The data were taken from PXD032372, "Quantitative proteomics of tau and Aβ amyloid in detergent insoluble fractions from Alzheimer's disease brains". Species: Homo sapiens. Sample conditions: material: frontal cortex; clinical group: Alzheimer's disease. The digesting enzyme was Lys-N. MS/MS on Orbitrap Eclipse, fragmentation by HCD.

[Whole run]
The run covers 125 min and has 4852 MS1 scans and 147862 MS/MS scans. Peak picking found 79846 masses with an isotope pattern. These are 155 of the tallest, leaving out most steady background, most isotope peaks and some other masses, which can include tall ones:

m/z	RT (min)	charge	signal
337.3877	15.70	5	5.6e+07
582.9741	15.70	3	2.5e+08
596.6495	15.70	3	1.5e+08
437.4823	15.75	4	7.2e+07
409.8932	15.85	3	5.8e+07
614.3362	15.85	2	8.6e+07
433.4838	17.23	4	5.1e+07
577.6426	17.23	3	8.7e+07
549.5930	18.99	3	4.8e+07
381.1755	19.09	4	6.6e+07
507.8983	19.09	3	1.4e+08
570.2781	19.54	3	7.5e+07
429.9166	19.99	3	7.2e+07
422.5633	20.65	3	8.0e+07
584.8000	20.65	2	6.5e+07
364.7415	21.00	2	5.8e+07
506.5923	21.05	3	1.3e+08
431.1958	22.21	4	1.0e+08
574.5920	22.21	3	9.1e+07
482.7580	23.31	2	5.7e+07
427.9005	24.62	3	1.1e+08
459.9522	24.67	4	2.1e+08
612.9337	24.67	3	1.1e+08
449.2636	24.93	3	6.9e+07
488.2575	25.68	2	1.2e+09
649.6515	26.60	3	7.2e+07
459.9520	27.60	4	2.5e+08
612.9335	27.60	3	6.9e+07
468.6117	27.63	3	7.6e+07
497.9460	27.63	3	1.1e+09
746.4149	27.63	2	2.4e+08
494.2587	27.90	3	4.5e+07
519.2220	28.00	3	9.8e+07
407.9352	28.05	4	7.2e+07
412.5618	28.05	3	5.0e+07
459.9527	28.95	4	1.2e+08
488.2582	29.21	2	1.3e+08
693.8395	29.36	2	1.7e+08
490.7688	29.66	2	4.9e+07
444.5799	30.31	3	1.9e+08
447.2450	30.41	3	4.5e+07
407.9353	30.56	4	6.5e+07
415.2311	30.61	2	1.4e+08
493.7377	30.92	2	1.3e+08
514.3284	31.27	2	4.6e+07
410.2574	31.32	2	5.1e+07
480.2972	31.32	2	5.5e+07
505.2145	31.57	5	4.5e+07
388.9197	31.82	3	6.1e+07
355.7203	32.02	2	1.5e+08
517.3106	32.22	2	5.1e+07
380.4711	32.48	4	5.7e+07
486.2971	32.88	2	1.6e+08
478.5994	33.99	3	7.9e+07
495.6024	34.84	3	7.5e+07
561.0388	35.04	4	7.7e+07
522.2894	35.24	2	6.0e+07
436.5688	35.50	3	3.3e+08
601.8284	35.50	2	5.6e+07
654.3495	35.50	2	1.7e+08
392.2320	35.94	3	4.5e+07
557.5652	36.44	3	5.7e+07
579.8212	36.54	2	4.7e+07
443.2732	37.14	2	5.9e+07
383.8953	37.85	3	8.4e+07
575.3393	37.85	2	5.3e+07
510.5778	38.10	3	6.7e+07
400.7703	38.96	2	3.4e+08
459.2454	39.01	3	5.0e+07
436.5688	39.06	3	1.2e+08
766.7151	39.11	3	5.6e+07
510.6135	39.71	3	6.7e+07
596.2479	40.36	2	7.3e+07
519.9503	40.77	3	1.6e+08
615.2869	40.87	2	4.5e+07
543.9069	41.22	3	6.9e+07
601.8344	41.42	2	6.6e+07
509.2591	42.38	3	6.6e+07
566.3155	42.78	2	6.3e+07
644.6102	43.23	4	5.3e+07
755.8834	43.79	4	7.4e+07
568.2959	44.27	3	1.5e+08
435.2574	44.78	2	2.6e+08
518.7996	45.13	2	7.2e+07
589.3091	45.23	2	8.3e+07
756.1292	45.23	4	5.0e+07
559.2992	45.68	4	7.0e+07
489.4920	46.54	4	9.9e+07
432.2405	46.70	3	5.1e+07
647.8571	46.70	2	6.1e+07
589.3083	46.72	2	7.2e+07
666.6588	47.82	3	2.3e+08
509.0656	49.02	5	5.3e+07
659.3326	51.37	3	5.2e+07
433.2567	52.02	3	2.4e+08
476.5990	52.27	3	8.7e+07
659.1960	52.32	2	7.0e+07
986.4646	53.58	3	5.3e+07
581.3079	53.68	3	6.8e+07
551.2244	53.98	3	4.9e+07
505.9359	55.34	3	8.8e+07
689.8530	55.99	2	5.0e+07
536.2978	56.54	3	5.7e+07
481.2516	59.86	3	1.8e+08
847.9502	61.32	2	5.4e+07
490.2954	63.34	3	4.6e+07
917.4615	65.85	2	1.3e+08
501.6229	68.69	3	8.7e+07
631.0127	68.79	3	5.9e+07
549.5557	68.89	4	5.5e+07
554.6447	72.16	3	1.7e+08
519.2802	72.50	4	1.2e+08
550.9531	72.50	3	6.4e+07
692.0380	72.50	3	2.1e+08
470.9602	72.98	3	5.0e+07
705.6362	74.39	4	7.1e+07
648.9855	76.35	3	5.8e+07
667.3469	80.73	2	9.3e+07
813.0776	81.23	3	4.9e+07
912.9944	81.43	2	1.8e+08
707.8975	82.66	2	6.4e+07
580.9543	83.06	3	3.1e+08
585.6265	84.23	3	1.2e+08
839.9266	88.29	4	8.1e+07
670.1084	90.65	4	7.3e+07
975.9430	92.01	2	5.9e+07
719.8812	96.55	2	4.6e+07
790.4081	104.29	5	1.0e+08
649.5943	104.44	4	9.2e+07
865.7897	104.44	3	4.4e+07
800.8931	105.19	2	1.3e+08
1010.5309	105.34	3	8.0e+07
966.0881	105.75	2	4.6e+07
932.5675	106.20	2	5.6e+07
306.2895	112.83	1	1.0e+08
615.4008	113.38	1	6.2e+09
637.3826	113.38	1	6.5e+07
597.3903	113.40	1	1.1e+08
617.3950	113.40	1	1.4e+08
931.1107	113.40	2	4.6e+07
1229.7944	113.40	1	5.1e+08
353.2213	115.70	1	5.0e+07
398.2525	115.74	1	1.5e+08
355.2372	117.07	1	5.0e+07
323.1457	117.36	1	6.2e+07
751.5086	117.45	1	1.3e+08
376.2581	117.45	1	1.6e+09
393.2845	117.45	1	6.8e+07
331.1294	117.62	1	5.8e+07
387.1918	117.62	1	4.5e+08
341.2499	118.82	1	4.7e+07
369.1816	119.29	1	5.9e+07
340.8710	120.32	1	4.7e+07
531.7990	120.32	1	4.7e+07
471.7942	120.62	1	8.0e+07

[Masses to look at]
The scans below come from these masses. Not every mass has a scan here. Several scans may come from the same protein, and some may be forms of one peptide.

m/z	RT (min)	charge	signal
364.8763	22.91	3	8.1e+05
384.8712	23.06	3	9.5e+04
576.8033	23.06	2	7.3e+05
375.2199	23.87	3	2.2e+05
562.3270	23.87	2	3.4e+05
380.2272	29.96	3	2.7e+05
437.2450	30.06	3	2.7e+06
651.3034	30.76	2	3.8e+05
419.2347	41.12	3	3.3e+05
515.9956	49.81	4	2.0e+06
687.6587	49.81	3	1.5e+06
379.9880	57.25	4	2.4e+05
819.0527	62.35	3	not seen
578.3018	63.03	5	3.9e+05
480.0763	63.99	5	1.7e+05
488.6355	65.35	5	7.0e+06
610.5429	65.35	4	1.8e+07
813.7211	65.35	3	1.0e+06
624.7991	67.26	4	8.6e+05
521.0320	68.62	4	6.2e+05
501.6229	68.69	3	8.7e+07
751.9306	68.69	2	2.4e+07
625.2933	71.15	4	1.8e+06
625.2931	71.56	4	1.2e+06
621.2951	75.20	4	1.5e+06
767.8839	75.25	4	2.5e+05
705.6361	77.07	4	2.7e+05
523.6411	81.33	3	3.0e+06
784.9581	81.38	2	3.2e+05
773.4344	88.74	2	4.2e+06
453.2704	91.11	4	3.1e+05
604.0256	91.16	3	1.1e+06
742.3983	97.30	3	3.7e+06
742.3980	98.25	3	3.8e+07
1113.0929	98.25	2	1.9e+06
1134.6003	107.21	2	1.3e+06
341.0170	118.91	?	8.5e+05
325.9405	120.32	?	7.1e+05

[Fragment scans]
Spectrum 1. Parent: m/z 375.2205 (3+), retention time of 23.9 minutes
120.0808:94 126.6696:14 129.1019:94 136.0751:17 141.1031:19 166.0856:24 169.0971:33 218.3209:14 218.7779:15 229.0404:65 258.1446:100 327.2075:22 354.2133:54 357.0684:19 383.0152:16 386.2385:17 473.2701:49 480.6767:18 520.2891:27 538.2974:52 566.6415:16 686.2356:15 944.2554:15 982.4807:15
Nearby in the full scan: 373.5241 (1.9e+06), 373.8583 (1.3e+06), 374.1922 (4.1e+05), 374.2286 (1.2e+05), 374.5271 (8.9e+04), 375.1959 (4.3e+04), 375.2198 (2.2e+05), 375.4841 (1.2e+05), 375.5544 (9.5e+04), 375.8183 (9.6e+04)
Peak annotations: y3 +PAA = 258.1446 | y4 +K = 386.2385 | y5 +S = 473.2701 | b4 = 354.2133 | b6 +PS = 538.2974 | b4-17(2+) = 169.0971 | b6-18 = 520.2891
Peptide: KPAGPSISKPAA
ID confidence: 0.90
Not ruled out: none in contention
Protein: Myosin light chain 6B (MYL6B, P14649)

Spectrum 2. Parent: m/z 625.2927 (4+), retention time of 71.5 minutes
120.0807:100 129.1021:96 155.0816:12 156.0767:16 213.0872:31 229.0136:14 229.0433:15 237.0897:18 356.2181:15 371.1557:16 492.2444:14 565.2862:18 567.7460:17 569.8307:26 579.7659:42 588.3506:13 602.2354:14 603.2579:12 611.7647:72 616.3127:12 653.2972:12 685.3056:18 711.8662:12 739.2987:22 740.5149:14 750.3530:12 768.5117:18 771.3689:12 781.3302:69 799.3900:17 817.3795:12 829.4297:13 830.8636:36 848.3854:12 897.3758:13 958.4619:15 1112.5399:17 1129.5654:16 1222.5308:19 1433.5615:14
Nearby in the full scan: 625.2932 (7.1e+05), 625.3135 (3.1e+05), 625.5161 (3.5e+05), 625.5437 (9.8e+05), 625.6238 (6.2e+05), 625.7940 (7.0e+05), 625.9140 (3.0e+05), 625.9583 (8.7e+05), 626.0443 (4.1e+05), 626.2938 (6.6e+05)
Peak annotations: no ion series assigned
Peptide: unknown

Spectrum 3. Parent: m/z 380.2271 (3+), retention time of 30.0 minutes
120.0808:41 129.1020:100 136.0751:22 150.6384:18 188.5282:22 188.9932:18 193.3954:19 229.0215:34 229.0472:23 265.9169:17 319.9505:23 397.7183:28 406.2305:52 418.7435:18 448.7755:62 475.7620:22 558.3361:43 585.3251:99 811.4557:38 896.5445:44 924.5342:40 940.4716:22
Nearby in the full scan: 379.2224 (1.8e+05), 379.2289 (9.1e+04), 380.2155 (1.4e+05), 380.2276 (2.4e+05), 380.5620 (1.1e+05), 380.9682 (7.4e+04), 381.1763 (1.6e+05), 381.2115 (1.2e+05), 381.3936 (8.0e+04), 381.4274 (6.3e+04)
Peak annotations: y9 = 896.5445 | y9(2+) = 448.7755 | b8 = 811.4557 | b8(2+) = 406.2305 | b9 +L = 924.5342 | b8-17(2+) = 397.7183
Peptide: KNARGQVGLVP
ID confidence: 0.90
Not ruled out: none in contention
Protein: Cytoplasmic protein NCK2 (NCK2, O43639)

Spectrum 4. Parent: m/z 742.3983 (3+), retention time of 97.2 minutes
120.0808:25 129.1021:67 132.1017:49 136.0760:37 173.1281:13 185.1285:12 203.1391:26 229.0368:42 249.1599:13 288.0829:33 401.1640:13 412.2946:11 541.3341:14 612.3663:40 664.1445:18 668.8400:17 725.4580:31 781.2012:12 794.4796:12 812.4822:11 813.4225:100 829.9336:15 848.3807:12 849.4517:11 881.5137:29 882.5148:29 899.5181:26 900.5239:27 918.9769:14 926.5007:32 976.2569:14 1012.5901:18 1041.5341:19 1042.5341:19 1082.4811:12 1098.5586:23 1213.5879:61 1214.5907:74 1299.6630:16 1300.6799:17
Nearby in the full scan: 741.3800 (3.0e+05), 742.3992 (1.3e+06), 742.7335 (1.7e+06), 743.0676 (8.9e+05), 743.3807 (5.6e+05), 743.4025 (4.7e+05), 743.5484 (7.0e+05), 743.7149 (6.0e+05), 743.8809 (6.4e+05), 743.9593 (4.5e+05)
Peak annotations: y1 +L = 132.1017 | y2 +A = 203.1391 | y7 = 813.4225 | y8 +L = 926.5007 | y9 +D = 1041.5341 | y10 +G = 1098.5586 | y11 +D = 1213.5879 | b4 = 412.2946 | b5 +E = 541.3341 | b6 +A = 612.3663 | b7 +L = 725.4580 | b8 +S = 812.4822 | b9 +S = 899.5181 | b10 +L = 1012.5901 | b13 +DGD = 1299.6630 | y2-18 = 185.1285 | b8-18 = 794.4796 | b9-18 = 881.5137 | int. DGD = 288.0829 | int. LDGD = 401.1640 | imm. Y = 136.0760 | b9-18+i = 882.5148 | b9+i = 900.5239 | y9+i = 1042.5341 | y11+i = 1214.5907
Peptide: KLAVEALSSLDGDLAGRYYAL
ID confidence: 0.99
Not ruled out: none in contention
Protein: Creatine kinase B-type (CKB, P12277)

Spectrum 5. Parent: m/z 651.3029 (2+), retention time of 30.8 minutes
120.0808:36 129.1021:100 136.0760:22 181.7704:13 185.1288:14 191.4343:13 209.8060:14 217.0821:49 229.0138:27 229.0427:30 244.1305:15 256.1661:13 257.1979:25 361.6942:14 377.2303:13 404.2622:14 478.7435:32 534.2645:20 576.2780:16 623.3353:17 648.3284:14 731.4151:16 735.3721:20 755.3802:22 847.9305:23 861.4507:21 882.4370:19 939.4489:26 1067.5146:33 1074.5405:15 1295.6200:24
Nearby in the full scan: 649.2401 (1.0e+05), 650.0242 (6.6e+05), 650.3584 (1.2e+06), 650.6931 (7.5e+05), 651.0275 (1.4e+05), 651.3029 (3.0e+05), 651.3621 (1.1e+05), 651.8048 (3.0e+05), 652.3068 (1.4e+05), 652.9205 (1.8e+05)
Peak annotations: b2 +KK = 257.1979 | b3 +F = 404.2622 | b6 +SED = 735.3721 | b7 +F = 882.4370 | b8 +G = 939.4489 | b9 +Q = 1067.5146 | b9(2+) = 534.2645 | y2-18 = 217.0821 | imm. F = 120.0808
Peptide: KKFSEDFGQES
ID confidence: 0.99
Not ruled out: none in contention
Protein: Vacuolar protein sorting-associated protein 4A (VPS4A, Q9UN37)

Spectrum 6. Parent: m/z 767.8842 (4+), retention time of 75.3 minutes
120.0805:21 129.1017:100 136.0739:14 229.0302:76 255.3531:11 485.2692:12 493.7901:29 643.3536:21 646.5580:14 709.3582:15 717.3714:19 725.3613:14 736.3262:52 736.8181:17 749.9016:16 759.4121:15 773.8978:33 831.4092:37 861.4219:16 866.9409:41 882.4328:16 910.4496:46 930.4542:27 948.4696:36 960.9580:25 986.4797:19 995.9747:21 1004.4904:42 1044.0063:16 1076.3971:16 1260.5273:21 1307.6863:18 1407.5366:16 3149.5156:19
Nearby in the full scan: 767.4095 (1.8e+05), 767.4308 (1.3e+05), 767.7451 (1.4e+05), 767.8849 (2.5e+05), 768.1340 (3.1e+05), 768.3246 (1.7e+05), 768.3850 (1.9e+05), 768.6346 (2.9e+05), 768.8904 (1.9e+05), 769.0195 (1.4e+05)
Peak annotations: y8(2+) = 493.7901 | y11(2+) +SPD = 643.3536 | y13(2+) +NF = 773.8978 | y14(2+) +D = 831.4092 | y15(2+) +A = 866.9409 | y16(2+) +S = 910.4496 | y17(2+) +T = 960.9580 | y18(2+) +S = 1004.4904 | b9 = 861.4219 | b10 +S = 948.4696 | y8-17(2+) = 485.2692 | y18-17(2+) = 995.9747 | b10-18 = 930.4542 | imm. F = 120.0805
Peptide: KSASVVSSDSISTSADNFSPDLRVLRESN
ID confidence: 0.90
Not ruled out: none in contention
Protein: Phosphatidylinositol-3,5-bisphosphate 3-phosphatase MTMR2 (MTMR2, Q13614)

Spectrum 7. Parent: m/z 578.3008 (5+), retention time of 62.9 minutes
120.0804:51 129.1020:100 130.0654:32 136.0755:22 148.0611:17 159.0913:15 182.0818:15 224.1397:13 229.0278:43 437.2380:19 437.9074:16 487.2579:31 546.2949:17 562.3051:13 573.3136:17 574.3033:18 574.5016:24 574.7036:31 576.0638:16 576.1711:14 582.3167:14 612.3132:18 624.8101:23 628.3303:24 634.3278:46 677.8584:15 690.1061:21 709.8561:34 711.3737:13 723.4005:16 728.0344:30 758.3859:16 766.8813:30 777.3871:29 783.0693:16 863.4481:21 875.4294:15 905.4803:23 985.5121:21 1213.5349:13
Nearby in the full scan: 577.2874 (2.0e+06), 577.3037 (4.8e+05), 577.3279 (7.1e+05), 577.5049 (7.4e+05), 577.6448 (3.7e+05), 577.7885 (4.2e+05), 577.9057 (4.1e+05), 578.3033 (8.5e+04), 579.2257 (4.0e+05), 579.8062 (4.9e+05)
Peak annotations: y1 +E = 148.0611 | y7 = 777.3871 | y8 +K = 905.4803 | y11(2+) +DDI = 624.8101 | y13(2+) +GL = 709.8561 | y14(2+) +N = 766.8813 | b10(2+) = 628.3303 | b11(2+) +V = 677.8584 | precursor-18(5+) = 574.5016 | precursor-17(5+) = 574.7036 | imm. F = 120.0804 | imm. W = 159.0913
Peptide: KFTGIKHEWQVNGLDDIKDRSTLGE with an M+1 precursor
ID confidence: 0.90
Not ruled out: none in contention
Protein: Cofilin-2 (CFL2, Q9Y281)

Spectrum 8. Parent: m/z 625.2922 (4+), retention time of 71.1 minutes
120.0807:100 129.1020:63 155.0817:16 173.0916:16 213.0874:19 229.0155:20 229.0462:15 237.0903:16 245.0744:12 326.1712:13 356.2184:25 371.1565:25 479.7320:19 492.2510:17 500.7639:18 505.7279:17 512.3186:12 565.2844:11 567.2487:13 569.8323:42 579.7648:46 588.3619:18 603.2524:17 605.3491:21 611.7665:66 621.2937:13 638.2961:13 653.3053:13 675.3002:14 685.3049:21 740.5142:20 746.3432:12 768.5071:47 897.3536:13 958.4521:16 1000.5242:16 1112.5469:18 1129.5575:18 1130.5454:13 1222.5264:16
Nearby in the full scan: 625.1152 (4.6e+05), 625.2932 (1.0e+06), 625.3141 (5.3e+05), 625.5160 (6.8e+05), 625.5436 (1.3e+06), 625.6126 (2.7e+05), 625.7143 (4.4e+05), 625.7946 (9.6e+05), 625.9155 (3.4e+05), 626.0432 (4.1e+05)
Peak annotations: no ion series assigned
Peptide: no peptide assigned

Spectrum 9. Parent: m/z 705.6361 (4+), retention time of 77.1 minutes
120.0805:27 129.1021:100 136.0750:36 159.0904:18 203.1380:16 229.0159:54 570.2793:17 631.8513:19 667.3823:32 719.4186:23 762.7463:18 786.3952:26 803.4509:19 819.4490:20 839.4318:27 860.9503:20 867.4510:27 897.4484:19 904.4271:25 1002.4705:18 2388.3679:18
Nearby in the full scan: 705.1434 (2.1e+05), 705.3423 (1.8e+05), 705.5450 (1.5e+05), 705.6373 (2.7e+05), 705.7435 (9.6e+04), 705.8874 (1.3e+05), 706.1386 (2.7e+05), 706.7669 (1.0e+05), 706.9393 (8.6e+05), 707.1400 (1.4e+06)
Peak annotations: no ion series assigned
Peptide: unknown

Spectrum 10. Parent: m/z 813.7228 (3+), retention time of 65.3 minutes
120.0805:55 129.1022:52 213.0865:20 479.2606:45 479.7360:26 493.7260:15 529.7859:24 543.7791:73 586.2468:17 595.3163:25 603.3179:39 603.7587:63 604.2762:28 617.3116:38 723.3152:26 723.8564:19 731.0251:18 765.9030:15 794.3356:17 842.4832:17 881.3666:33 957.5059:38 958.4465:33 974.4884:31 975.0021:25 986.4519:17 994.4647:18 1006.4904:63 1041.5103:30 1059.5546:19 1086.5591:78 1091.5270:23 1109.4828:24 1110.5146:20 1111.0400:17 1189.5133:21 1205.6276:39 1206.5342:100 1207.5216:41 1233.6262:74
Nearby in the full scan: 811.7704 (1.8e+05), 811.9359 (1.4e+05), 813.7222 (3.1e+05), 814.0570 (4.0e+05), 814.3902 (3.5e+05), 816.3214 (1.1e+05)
Peak annotations: y5 = 586.2468 | y7 +AH = 794.3356 | y8 +S = 881.3666 | y9 +L = 994.4647 | y10 +D = 1109.4828 | y11 +P = 1206.5342 | y11(2+) = 603.7587 | b7 = 842.4832 | b8 +D = 957.5059 | b8(2+) = 479.2606 | b9 +E = 1086.5591 | b9(2+) = 543.7791 | b10 +F = 1233.6262 | b10(2+) = 617.3116 | b18(2+) = 1041.5103 | y11-17 = 1189.5133 | a10 = 1205.6276 | int. PD = 213.0865 | imm. F = 120.0805
Peptide: KLRFPAEDEFPDLSAHNNHMA
ID confidence: 0.99
Not ruled out: none in contention
Protein: Creatine kinase B-type (CKB, P12277)

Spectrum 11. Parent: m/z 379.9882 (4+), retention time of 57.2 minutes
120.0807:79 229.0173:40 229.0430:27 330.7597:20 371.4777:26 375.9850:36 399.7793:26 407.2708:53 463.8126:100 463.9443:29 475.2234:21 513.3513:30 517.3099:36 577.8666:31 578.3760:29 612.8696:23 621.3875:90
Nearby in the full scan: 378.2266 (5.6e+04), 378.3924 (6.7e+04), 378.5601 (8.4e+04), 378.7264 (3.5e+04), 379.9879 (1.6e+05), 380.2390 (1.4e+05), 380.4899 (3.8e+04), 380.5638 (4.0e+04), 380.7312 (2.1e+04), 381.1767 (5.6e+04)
Peak annotations: y6(2+) = 407.2708 | y7(2+) +L = 463.8126 | y8(2+) +V = 513.3513 | y9(2+) +E = 577.8666 | y10(2+) +S = 621.3875 | y10-17(2+) = 612.8696 | imm. F = 120.0807
Peptide: KFSEVLKRLRLQ
ID confidence: 0.90
Not ruled out: none in contention
Protein: Creatine kinase B-type (CKB, P12277)

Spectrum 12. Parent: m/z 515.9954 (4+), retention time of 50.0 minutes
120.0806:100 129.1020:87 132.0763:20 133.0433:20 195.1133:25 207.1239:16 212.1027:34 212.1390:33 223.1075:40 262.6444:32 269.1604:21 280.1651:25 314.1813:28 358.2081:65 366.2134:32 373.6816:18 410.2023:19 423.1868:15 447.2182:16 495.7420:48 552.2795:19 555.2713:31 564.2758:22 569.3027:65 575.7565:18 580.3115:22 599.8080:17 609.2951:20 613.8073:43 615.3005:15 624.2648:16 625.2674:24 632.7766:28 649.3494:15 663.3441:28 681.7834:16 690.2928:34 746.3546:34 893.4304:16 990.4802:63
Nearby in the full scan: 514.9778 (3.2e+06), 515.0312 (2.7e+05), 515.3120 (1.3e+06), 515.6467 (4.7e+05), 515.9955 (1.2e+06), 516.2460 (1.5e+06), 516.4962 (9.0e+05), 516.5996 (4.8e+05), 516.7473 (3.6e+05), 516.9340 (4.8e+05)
Peak annotations: y2 +HL = 269.1604 | y3 +P = 366.2134 | y5 +DQ = 609.2951 | y6 +H = 746.3546 | y6(2+) = 373.6816 | y7 +F = 893.4304 | y7(2+) = 447.2182 | y8 +P = 990.4802 | y8(2+) = 495.7420 | y9(2+) +C(cam) = 575.7565 | y10(2+) +N = 632.7766 | y11(2+) +D = 690.2928 | b3 +KTQ = 358.2081 | b5 +PN = 569.3027 | y10-17(2+) = 624.2648 | y11-17(2+) = 681.7834 | b2-18 = 212.1390 | b5-17 = 552.2795 | int. PN = 212.1027 | int. PFHDQ = 625.2674 | imm. F = 120.0806 | imm. C(cam) = 133.0433
Peptide: KTQPNLDNC(cam)PFHDQPHL
ID confidence: 0.99
Not ruled out: none in contention
Protein: Cystatin-C (CST3, P01034)

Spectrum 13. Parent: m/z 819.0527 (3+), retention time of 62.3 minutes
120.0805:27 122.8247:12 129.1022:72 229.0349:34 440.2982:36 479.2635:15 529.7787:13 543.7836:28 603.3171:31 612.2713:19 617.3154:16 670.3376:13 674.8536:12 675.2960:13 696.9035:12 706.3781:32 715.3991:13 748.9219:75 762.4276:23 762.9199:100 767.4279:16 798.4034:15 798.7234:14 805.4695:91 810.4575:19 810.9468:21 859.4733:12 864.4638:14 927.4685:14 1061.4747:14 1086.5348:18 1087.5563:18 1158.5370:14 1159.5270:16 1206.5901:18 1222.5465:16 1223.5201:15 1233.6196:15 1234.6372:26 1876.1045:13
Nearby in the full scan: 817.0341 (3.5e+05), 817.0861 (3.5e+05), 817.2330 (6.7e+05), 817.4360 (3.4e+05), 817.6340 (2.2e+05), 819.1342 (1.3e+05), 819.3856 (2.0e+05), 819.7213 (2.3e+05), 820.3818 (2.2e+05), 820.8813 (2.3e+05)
Relative to scan 10, the neutral mass is about 15.99 Da heavier. The peaks in common include that scan's b8(2+), b9(2+), b10 and b10(2+). Moved by the same mass: scan 10's y11 to 1222.5465.
Peak annotations: y11 = 1222.5465 | b8(2+) = 479.2635 | b9(2+) +E = 543.7836 | b10 +F = 1233.6196 | b10(2+) = 617.3154 | b16(2+) = 927.4685 | y6-64 = 675.2960 | y10-64 = 1061.4747 | y11-64 = 1158.5370 | imm. F = 120.0805
Peptide: KLRFPAEDEFPDLSAHNNHM(ox)A
ID confidence: 0.60
Not ruled out: none in contention
Protein: Creatine kinase B-type (CKB, P12277), if the peptide is right

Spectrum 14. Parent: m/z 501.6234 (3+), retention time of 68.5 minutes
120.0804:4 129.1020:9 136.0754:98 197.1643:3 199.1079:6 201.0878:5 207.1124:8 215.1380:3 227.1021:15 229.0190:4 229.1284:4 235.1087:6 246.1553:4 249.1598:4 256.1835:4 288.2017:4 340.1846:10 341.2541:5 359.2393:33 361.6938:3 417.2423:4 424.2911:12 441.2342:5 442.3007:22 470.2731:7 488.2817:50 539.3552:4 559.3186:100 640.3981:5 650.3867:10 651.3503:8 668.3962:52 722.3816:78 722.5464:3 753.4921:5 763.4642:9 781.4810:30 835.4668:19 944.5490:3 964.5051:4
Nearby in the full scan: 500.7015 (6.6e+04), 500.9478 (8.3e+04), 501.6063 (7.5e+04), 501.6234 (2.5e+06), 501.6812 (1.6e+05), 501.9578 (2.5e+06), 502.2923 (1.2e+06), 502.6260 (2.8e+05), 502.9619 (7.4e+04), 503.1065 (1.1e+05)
Peak annotations: y2 +RA = 246.1553 | y3 +L = 359.2393 | y4 +E = 488.2817 | y5 +A = 559.3186 | y6 +Y = 722.3816 | y6(2+) = 361.6938 | y7 +L = 835.4668 | y8 +E = 964.5051 | b3 +KVL = 341.2541 | b4 +T = 442.3007 | b5 +P = 539.3552 | b6 +E = 668.3962 | b7 +L = 781.4810 | b8 +Y = 944.5490 | y2-17 = 229.1284 | y4-18 = 470.2731 | b4-18 = 424.2911 | b6-18 = 650.3867 | b7-18 = 763.4642 | a6 = 640.3981 | int. TP = 199.1079 | int. AE = 201.0878 | int. YA-28 = 207.1124 | int. LT = 215.1380 | int. PE = 227.1021 | int. YA = 235.1087 | int. PEL = 340.1846 | int. LTPE = 441.2342 | imm. Y = 136.0754
Peptide: KVLTPELYAELRA
ID confidence: 0.99
Not ruled out: none in contention
Protein: Creatine kinase B-type (CKB, P12277)

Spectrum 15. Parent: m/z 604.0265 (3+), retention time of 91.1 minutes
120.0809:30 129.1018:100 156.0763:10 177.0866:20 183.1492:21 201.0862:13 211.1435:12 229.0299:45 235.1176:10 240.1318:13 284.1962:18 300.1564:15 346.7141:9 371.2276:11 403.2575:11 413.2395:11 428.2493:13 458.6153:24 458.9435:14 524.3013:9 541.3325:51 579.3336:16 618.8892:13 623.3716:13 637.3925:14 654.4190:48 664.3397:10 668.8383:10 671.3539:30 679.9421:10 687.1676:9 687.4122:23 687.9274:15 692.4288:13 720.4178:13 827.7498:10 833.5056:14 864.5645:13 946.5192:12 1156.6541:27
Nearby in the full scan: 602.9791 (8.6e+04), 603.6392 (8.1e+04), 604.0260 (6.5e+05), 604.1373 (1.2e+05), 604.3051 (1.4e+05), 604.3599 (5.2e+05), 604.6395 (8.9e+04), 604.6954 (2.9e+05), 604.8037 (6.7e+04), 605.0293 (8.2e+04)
Peak annotations: y2 +TG = 177.0866 | y6 = 671.3539 | y8 +KF = 946.5192 | y10 +PI = 1156.6541 | b4 = 428.2493 | b5 +I = 541.3325 | b6 +L = 654.4190 | b8 +PI = 864.5645 | b11(2+) +KFP = 618.8892 | b12(2+) +H = 687.4122 | b2-18 = 240.1318 | b5-17 = 524.3013 | b6-17 = 637.3925 | int. LP-28 = 183.1492 | int. EA = 201.0862 | int. LP = 211.1435 | int. PH = 235.1176 | int. AVI = 284.1962 | int. EAV = 300.1564 | int. EAVI = 413.2395 | int. PIKFPH = 720.4178 | imm. F = 120.0809
Peptide: KEAVILPIKFPHLFTG
ID confidence: 0.99
Not ruled out: none in contention
Protein: Vacuolar protein sorting-associated protein 4A (VPS4A, Q9UN37) (or a close relative)

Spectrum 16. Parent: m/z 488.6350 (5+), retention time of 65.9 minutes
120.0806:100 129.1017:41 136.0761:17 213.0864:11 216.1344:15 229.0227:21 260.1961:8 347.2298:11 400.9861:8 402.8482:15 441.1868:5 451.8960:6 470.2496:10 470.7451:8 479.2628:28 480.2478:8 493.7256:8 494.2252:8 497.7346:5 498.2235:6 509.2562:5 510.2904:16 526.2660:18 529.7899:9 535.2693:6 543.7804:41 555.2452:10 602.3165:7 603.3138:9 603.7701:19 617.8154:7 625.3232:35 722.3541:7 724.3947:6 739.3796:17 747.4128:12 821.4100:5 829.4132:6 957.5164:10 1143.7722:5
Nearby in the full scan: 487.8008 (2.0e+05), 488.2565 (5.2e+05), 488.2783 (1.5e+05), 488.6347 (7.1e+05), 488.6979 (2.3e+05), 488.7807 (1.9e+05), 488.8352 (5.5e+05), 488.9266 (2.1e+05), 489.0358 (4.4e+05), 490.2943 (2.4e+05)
The same neutral mass as scan 10, in a different charge state. Recurring here: that scan's b8, b8(2+), b9(2+) and y11(2+).
Peak annotations: y8(2+) = 441.1868 | y9(2+) +L = 497.7346 | y10(2+) +D = 555.2452 | y11(2+) +P = 603.7701 | y11(3+) = 402.8482 | b8 = 957.5164 | b8(2+) = 479.2628 | b9(2+) +E = 543.7804 | b8-18(2+) = 470.2496 | b8-17(2+) = 470.7451 | b9-17(2+) = 535.2693 | int. PD = 213.0864 | imm. F = 120.0806
Peptide: KLRFPAEDEFPDLSAHNNHMA
ID confidence: 0.90
Not ruled out: none in contention
Protein: Creatine kinase B-type (CKB, P12277)

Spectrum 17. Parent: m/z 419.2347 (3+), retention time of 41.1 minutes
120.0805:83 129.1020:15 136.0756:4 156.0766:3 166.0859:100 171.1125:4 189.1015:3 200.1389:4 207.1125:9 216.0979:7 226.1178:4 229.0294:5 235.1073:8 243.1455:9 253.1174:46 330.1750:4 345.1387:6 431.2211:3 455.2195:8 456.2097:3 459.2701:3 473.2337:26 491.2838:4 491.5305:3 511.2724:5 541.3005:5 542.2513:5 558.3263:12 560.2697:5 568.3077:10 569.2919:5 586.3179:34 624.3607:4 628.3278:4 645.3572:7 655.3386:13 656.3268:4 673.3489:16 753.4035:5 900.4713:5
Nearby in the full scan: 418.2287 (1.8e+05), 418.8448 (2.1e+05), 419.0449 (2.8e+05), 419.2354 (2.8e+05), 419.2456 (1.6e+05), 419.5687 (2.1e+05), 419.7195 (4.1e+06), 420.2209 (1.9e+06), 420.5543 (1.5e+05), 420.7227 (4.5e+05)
Peak annotations: y1 +H = 156.0766 | y4 +ARQ = 511.2724 | y5 +L = 624.3607 | y6 +E = 753.4035 | y7 +F = 900.4713 | b2 +KN = 243.1455 | b2-17 = 226.1178 | imm. F = 120.0805
Peptide: KNLFELARQH
ID confidence: 0.99
Not ruled out: none in contention
Protein: Vacuolar protein sorting-associated protein 4A (VPS4A, Q9UN37)

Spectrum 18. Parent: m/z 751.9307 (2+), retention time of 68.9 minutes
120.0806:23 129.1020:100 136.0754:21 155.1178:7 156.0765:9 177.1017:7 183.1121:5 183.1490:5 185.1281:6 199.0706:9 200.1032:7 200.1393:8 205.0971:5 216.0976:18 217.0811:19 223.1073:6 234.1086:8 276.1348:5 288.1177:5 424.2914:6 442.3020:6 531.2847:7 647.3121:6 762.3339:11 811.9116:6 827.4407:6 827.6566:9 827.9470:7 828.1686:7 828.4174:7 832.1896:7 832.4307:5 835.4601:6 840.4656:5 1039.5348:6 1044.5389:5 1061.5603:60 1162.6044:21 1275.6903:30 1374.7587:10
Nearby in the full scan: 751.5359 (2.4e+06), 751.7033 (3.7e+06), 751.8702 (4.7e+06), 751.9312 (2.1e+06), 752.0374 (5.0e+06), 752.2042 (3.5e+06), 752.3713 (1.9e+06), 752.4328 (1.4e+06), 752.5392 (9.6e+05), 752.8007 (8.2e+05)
Peak annotations: y7 = 835.4601 | y9 +PE = 1061.5603 | y9(2+) = 531.2847 | y10 +T = 1162.6044 | y11 +L = 1275.6903 | y12 +V = 1374.7587 | b4 = 442.3020 | y9-17 = 1044.5389 | b4-18 = 424.2914 | imm. Y = 136.0754
Peptide: KVLTPELYAELRA
ID confidence: 0.90
Not ruled out: none in contention
Protein: Creatine kinase B-type (CKB, P12277)

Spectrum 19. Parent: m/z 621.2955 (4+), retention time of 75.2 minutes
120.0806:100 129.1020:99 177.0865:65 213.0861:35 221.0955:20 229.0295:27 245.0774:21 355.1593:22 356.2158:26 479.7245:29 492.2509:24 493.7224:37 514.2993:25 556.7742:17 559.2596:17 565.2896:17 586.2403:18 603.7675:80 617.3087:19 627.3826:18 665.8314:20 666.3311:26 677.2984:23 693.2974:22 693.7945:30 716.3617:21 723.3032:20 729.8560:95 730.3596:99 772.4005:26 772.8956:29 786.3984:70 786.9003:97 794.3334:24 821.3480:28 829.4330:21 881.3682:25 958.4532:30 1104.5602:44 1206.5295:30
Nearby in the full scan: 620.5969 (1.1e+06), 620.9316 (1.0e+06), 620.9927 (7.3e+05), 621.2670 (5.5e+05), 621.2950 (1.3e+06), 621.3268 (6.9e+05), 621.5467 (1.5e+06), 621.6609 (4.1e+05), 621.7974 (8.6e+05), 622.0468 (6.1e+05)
Peak annotations: no ion series assigned
Peptide: none found

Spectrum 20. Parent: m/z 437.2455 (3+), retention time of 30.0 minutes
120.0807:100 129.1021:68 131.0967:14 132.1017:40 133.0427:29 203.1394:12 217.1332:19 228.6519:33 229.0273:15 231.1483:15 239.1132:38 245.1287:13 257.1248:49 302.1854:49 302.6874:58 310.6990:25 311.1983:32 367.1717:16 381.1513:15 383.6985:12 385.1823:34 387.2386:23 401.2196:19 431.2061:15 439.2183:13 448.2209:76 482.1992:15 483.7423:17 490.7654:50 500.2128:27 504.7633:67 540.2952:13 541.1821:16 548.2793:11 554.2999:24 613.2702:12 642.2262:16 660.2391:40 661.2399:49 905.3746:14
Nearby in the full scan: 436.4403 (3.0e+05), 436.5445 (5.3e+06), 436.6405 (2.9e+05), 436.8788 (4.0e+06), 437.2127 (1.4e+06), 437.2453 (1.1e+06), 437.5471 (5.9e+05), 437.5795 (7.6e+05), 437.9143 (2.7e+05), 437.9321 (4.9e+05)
Peak annotations: y1 +L = 132.1017 | y2 +A = 203.1394 | b6(2+) = 383.6985 | b7(2+) +E = 448.2209 | b8(2+) +I = 504.7633 | b9(2+) +V = 554.2999 | b7-18(2+) = 439.2183
Peptide: KNRETHEIVAL
ID confidence: 0.98
Not ruled out: none in contention
Protein: Cyclin-dependent kinase 5 (CDK5, Q00535)

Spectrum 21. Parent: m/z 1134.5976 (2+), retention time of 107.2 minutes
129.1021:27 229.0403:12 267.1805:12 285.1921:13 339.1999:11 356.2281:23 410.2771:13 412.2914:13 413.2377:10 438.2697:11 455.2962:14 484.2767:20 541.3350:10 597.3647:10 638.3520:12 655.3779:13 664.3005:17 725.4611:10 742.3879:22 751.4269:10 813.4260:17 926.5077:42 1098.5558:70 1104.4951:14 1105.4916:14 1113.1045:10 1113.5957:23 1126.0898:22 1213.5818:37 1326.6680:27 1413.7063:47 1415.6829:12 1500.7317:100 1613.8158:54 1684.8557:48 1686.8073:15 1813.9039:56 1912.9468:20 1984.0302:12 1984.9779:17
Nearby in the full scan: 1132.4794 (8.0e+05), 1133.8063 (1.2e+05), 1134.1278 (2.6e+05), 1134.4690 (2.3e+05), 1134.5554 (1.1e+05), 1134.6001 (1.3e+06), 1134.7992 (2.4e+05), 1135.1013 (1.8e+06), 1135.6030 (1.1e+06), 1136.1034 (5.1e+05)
Relative to scan 4, the neutral mass is about 43.01 Da heavier. Shared peaks include scan 4's y7, y8, y10 and y11. Shifted by that mass: scan 4's b4 to 455.2962, b6 to 655.3779.
Peak annotations: y6 = 742.3879 | y7 +A = 813.4260 | y8 +L = 926.5077 | y10 +GD = 1098.5558 | y11 +D = 1213.5818 | y12 +L = 1326.6680 | y13 +S = 1413.7063 | y14 +S = 1500.7317 | y15 +L = 1613.8158 | y16 +A = 1684.8557 | y17 +E = 1813.9039 | y18 +V = 1912.9468 | b2 +(carb)-KL = 285.1921 | b3 +A = 356.2281 | b4 +V = 455.2962 | b6 +EA = 655.3779 | b2-18 = 267.1805 | b3-17 = 339.1999 | b4-17 = 438.2697 | b6-17 = 638.3520 | b7-17 = 751.4269 | precursor-17(2+) = 1126.0898 | int. LAVE = 413.2377
Peptide: (carb)-KLAVEALSSLDGDLAGRYYAL
ID confidence: 0.85
Not ruled out: none in contention
Protein: Creatine kinase B-type (CKB, P12277)

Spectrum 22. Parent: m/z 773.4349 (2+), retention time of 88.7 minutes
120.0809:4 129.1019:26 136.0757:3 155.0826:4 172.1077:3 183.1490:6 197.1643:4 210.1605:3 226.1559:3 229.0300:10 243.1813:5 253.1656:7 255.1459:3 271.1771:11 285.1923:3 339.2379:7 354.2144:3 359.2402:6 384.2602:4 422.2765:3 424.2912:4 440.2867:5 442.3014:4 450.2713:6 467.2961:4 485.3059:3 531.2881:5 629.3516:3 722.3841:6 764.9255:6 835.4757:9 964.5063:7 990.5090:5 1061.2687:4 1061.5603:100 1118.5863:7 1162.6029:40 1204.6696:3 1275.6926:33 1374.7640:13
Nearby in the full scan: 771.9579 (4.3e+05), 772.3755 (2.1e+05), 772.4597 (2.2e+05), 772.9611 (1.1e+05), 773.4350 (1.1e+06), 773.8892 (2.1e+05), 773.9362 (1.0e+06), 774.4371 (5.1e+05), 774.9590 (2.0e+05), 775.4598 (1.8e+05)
Compared with scan 14, the neutral mass is about 43.01 Da heavier. The peaks in common include that scan's y3, y6, y7 and y8. Moved by the same mass: that scan's b3 to 384.2602, b4 to 485.3059.
Peak annotations: y3 +LRA = 359.2402 | y6 +YAE = 722.3841 | y7 +L = 835.4757 | y8 +E = 964.5063 | y9 +P = 1061.5603 | y9(2+) = 531.2881 | y10 +T = 1162.6029 | y11 +L = 1275.6926 | y12 +V = 1374.7640 | b1 +(carb)-K = 172.1077 | b2 +V = 271.1771 | b3 +L = 384.2602 | b4 +T = 485.3059 | y11-18(2+) = 629.3516 | b2-18 = 253.1656 | b4-18 = 467.2961 | a2 = 243.1813 | precursor-17(2+) = 764.9255 | imm. Y = 136.0757
Peptide: (carb)-KVLTPELYAELRA
ID confidence: 0.90
Not ruled out: none in contention
Protein: Creatine kinase B-type (CKB, P12277)

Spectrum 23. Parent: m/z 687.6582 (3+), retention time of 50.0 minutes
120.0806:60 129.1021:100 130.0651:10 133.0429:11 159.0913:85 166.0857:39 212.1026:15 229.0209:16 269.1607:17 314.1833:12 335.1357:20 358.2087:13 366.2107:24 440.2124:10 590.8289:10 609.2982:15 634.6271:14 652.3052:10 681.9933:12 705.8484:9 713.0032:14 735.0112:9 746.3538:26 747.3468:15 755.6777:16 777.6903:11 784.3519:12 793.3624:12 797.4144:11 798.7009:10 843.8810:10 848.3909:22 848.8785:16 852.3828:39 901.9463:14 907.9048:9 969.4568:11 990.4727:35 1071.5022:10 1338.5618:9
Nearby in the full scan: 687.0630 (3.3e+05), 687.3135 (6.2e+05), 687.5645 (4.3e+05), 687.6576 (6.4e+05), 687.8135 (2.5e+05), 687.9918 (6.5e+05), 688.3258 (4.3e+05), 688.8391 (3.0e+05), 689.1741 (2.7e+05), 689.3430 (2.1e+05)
Same neutral mass as scan 12, in a different charge state and at about the same time. The peaks in common include that scan's b3, y2, y3, y5, y6 and y8.
Peak annotations: y2 +HL = 269.1607 | y3 +P = 366.2107 | y5 +DQ = 609.2982 | y6 +H = 746.3538 | y8 +PF = 990.4727 | y14(2+) = 852.3828 | b3 +KTQ = 358.2087 | b7 = 797.4144 | b13(2+) = 784.3519 | y15-17(2+) = 907.9048 | int. PNLD = 440.2124 | imm. F = 120.0806 | imm. C(cam) = 133.0429
Peptide: KTQPNLDNC(cam)PFHDQPHL
ID confidence: 0.99
Not ruled out: none in contention
Protein: Cystatin-C (CST3, P01034)

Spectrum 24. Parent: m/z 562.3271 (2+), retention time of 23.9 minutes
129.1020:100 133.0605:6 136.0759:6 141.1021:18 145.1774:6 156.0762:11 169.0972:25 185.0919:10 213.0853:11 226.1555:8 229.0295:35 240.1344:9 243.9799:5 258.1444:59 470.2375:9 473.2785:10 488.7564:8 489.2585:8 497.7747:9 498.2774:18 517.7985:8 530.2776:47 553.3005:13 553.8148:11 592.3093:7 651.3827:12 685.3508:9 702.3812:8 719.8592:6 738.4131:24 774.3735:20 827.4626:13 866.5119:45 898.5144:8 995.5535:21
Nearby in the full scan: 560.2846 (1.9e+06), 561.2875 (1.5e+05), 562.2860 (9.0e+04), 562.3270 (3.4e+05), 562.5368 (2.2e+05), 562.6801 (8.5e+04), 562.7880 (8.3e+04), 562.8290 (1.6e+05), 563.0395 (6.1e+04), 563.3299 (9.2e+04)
Peak annotations: y3 +PAA = 258.1444 | y5 +SK = 473.2785 | y9 = 827.4626 | y11 +PA = 995.5535 | y11(2+) = 498.2774 | b2 +KP = 226.1555 | b7 = 651.3827 | b8 +S = 738.4131 | b9 +K = 866.5119 | b11(2+) +PA = 517.7985 | y3-18 = 240.1344 | precursor-17(2+) = 553.8148
Peptide: KPAGPSISKPAA
ID confidence: 0.99
Not ruled out: none in contention
Protein: Myosin light chain 6B (MYL6B, P14649)

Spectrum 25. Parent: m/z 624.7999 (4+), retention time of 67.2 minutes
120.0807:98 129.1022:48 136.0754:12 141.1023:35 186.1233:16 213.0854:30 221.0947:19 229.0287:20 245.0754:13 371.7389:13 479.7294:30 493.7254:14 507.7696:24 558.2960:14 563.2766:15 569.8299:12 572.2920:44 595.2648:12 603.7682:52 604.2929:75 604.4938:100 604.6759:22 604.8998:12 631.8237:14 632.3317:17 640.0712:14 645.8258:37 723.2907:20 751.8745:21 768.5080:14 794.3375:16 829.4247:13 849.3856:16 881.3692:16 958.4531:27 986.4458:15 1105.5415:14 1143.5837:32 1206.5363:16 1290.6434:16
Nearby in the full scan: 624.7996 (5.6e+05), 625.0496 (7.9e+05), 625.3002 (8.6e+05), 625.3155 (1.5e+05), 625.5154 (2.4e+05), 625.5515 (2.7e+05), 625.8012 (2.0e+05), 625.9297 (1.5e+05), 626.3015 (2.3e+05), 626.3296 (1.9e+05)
Peak annotations: no ion series assigned
Peptide: unidentified

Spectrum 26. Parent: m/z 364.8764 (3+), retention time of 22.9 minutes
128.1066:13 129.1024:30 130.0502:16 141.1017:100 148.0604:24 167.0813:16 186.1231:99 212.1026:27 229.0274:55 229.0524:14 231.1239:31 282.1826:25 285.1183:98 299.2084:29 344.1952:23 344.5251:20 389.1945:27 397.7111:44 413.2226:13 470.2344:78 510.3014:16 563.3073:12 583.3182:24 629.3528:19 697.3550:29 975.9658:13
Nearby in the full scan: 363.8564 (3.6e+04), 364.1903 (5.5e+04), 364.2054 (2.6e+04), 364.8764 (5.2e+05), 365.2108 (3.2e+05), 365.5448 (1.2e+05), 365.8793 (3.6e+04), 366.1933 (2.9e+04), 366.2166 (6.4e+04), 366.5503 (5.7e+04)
Peak annotations: y1 +E = 148.0604 | y2 +H = 285.1183 | y4 +GK = 470.2344 | y5 +L = 583.3182 | y6 +N = 697.3550 | y7(2+) +P = 397.7111 | b1 +(cam)-K = 186.1231 | b2 +L = 299.2084 | b4 +PN = 510.3014 | y1-18 = 130.0502 | y7-17(2+) = 389.1945 | b2-17 = 282.1826 | b2-18(2+) = 141.1017 | int. PN = 212.1026
Peptide: (cam)-KLPNLGKHE
ID confidence: 0.75
Not ruled out: K(cam)LPNLGKHE [0.15]
Localization is not certain.
Protein: Creatine kinase B-type (CKB, P12277)

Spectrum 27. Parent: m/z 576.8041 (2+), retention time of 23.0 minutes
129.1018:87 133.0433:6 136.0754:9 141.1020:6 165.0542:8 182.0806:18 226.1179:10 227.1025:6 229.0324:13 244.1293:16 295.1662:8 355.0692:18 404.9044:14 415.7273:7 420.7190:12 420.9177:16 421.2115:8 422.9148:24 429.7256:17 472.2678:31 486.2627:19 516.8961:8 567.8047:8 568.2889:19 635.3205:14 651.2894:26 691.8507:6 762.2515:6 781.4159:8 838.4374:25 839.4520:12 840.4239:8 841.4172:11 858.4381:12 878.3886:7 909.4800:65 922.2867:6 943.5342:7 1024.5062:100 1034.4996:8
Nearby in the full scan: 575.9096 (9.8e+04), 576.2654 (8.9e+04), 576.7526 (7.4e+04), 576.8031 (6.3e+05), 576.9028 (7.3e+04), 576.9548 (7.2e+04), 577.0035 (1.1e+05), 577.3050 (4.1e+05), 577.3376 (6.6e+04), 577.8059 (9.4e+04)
Peak annotations: y1 +Y = 182.0806 | y2 +I = 295.1662 | y6 = 781.4159 | y7 +G = 838.4374 | y8 +A = 909.4800 | y9 +D = 1024.5062 | b2 +KD = 244.1293 | b8 = 858.4381 | b8(2+) = 429.7256 | b9(2+) +I = 486.2627 | b2-18 = 226.1179 | b2-17 = 227.1025 | b8-18 = 840.4239 | b8-17 = 841.4172 | b8-18(2+) = 420.7190 | b8-17(2+) = 421.2115 | precursor-18(2+) = 567.8047 | precursor-17(2+) = 568.2889 | imm. Y = 136.0754
Peptide: KDAGQRTTIY
ID confidence: 0.99
Not ruled out: none in contention
Protein: Proliferation-associated protein 2G4 (PA2G4, Q9UQ80)

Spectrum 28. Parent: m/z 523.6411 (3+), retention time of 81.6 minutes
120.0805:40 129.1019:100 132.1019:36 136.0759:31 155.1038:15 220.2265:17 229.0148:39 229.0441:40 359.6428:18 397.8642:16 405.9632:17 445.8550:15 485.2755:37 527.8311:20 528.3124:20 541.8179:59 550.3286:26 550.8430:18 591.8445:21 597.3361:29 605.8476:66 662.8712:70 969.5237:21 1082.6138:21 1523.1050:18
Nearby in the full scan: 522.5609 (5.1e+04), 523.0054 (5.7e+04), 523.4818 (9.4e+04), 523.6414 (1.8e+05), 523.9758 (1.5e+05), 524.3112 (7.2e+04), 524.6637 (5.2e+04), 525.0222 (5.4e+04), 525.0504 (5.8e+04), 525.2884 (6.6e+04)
Peak annotations: y1 +L = 132.1019 | b5 = 528.3124 | b9(2+) = 485.2755 | b10(2+) +L = 541.8179 | b11(2+) +Q = 605.8476 | b12(2+) +N = 662.8712 | b11-17(2+) = 597.3361
Peptide: KLNATGRDLLQNLL
ID confidence: 0.90
Not ruled out: none in contention
Protein: Cyclin-dependent kinase 5 (CDK5, Q00535)

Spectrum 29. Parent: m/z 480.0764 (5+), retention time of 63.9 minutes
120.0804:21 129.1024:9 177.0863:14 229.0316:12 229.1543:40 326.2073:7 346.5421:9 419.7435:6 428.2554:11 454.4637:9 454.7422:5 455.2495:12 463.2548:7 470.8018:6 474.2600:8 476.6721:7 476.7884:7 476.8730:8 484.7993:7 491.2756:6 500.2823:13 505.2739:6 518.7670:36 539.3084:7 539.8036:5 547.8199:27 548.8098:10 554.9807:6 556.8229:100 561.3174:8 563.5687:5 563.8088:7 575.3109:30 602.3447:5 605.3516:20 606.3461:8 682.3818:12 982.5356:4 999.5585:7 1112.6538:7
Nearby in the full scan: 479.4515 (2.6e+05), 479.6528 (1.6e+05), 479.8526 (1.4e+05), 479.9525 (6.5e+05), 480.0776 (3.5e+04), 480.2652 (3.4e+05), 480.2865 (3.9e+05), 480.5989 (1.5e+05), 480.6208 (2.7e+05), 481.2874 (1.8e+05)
Peak annotations: y2 +PL = 229.1543 | y12(2+) = 606.3461 | precursor-17(5+) = 476.6721 | precursor-17(5+)+i = 476.8730
Peptide: KDRSTLGEKLGGNVVVSLEGKPL
ID confidence: 0.35
Not ruled out: none in contention
Protein: Cofilin-2 (CFL2, Q9Y281), if the peptide is right

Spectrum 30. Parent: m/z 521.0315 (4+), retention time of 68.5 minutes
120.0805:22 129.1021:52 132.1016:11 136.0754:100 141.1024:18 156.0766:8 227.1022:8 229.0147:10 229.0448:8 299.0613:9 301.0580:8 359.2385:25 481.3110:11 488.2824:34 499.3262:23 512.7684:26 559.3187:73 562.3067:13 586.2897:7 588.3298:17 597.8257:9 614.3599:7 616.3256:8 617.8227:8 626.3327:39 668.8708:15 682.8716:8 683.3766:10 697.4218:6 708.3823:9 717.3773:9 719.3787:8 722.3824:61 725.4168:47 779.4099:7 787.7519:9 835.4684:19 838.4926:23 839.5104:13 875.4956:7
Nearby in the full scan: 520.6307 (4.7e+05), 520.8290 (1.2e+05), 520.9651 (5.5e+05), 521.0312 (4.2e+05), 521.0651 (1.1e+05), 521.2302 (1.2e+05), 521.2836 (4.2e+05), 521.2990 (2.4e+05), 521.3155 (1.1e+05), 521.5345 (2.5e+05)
Peak annotations: y1 +L = 132.1016 | y6 = 588.3298 | y7 +E = 717.3773 | b8(2+) = 512.7684 | b9(2+) +V = 562.3067 | b10(2+) +A = 597.8257 | b11(2+) +G = 626.3327 | b12(2+) +L = 682.8716 | b11-17(2+) = 617.8227 | b12(2+)+i = 683.3766
Peptide: KPNIRWNDVAGLEGAKEAL
ID confidence: 0.90
Not ruled out: none in contention
Protein: Vacuolar protein sorting-associated protein 4A (VPS4A, Q9UN37)

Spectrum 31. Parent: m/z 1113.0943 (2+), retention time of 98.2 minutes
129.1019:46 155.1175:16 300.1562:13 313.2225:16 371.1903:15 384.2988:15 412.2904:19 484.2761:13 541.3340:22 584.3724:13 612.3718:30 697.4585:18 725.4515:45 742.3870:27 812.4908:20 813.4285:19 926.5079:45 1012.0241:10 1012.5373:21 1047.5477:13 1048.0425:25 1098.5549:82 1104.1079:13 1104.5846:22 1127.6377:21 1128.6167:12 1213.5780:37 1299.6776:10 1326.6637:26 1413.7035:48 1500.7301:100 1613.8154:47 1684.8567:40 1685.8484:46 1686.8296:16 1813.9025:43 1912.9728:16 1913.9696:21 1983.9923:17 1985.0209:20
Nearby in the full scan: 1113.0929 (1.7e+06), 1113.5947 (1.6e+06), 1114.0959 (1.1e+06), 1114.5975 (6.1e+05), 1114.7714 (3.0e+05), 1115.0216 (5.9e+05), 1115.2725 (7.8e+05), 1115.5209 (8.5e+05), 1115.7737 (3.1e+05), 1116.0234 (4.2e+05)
The same neutral mass as scan 4, at another charge. Shared peaks include scan 4's b6, b7, b8, b13, y7, y8, y10 and y11.
Peak annotations: y6 = 742.3870 | y7 +A = 813.4285 | y8 +L = 926.5079 | y10 +GD = 1098.5549 | y11 +D = 1213.5780 | y12 +L = 1326.6637 | y13 +S = 1413.7035 | y14 +S = 1500.7301 | y15 +L = 1613.8154 | y16 +A = 1684.8567 | y17 +E = 1813.9025 | y18 +V = 1912.9728 | y19 +A = 1983.9923 | b3 +KLA = 313.2225 | b4 +V = 412.2904 | b5 +E = 541.3340 | b6 +A = 612.3718 | b7 +L = 725.4515 | b8 +S = 812.4908 | b11 +SLD = 1127.6377 | b13 +GD = 1299.6776 | b19(2+) = 1012.0241 | b20(2+) +A = 1047.5477 | a4 = 384.2988 | a6 = 584.3724 | a7 = 697.4585 | precursor-17(2+) = 1104.5846 | int. AVE = 300.1562 | int. AVEA = 371.1903 | b20(2+)+i = 1048.0425 | y16+i = 1685.8484 | y18+i = 1913.9696
Peptide: KLAVEALSSLDGDLAGRYYAL
ID confidence: 0.99
Not ruled out: none in contention
Protein: Creatine kinase B-type (CKB, P12277)

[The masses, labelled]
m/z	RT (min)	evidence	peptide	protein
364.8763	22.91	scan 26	(cam)-KLPNLGKHE (site uncertain)	CKB
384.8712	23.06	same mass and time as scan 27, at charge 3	KDAGQRTTIY	PA2G4
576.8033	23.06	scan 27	KDAGQRTTIY	PA2G4
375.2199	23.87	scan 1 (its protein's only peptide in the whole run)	KPAGPSISKPAA	MYL6B (rests on one peptide)
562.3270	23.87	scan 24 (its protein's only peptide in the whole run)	KPAGPSISKPAA	MYL6B (rests on one peptide)
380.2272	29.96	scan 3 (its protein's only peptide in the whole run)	KNARGQVGLVP	NCK2 (rests on one peptide)
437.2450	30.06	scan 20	KNRETHEIVAL	CDK5
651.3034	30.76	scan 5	KKFSEDFGQES	VPS4A
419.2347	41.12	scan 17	KNLFELARQH	VPS4A
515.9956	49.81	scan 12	KTQPNLDNC(cam)PFHDQPHL	CST3
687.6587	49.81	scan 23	KTQPNLDNC(cam)PFHDQPHL	CST3
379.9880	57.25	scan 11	KFSEVLKRLRLQ	CKB
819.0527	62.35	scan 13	KLRFPAEDEFPDLSAHNNHM(ox)A (uncertain)	CKB, if the peptide is right
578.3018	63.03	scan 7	KFTGIKHEWQVNGLDDIKDRSTLGE with an M+1 precursor	CFL2
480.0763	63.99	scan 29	KDRSTLGEKLGGNVVVSLEGKPL (only a guess)	CFL2, if the peptide is right
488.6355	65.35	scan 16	KLRFPAEDEFPDLSAHNNHMA	CKB
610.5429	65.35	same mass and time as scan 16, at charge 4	KLRFPAEDEFPDLSAHNNHMA	CKB
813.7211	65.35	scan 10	KLRFPAEDEFPDLSAHNNHMA	CKB
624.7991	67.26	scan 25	unknown	-
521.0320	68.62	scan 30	KPNIRWNDVAGLEGAKEAL	VPS4A
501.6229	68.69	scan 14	KVLTPELYAELRA	CKB
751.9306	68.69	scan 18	KVLTPELYAELRA	CKB
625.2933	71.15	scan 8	unknown	-
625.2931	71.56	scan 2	unknown	-
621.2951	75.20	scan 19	unknown	-
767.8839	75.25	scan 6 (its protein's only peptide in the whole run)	KSASVVSSDSISTSADNFSPDLRVLRESN	MTMR2 (rests on one peptide)
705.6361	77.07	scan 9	unknown	-
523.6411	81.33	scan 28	KLNATGRDLLQNLL	CDK5
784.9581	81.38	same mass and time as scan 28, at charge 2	KLNATGRDLLQNLL	CDK5
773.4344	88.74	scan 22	(carb)-KVLTPELYAELRA	CKB
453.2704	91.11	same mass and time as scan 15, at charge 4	KEAVILPIKFPHLFTG	VPS4A (or a close relative)
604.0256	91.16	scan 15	KEAVILPIKFPHLFTG	VPS4A (or a close relative)
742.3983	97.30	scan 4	KLAVEALSSLDGDLAGRYYAL	CKB
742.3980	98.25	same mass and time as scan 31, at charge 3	KLAVEALSSLDGDLAGRYYAL	CKB
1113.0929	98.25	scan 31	KLAVEALSSLDGDLAGRYYAL	CKB
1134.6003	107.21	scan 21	(carb)-KLAVEALSSLDGDLAGRYYAL	CKB
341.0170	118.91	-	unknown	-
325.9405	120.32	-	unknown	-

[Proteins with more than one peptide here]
- Scans 4, 10, 11, 14, 16, 18, 21, 22, 26 and 31: 5 peptides of Creatine kinase B-type (CKB, P12277). These scans cover residues 11-44, 156-176 and 298-318 of its 381 residues. Scan 13 may belong here too.
- Scans 5, 15, 17 and 30: 4 peptides of Vacuolar protein sorting-associated protein 4A (VPS4A, Q9UN37). These scans cover residues 121-155, 210-219 and 427-437 of its 437 residues. 1 of the peptides could also come from a close relative.
- Scans 20 and 28: 2 peptides of Cyclin-dependent kinase 5 (CDK5, Q00535). These scans cover residues 22-32 and 254-267 of its 292 residues.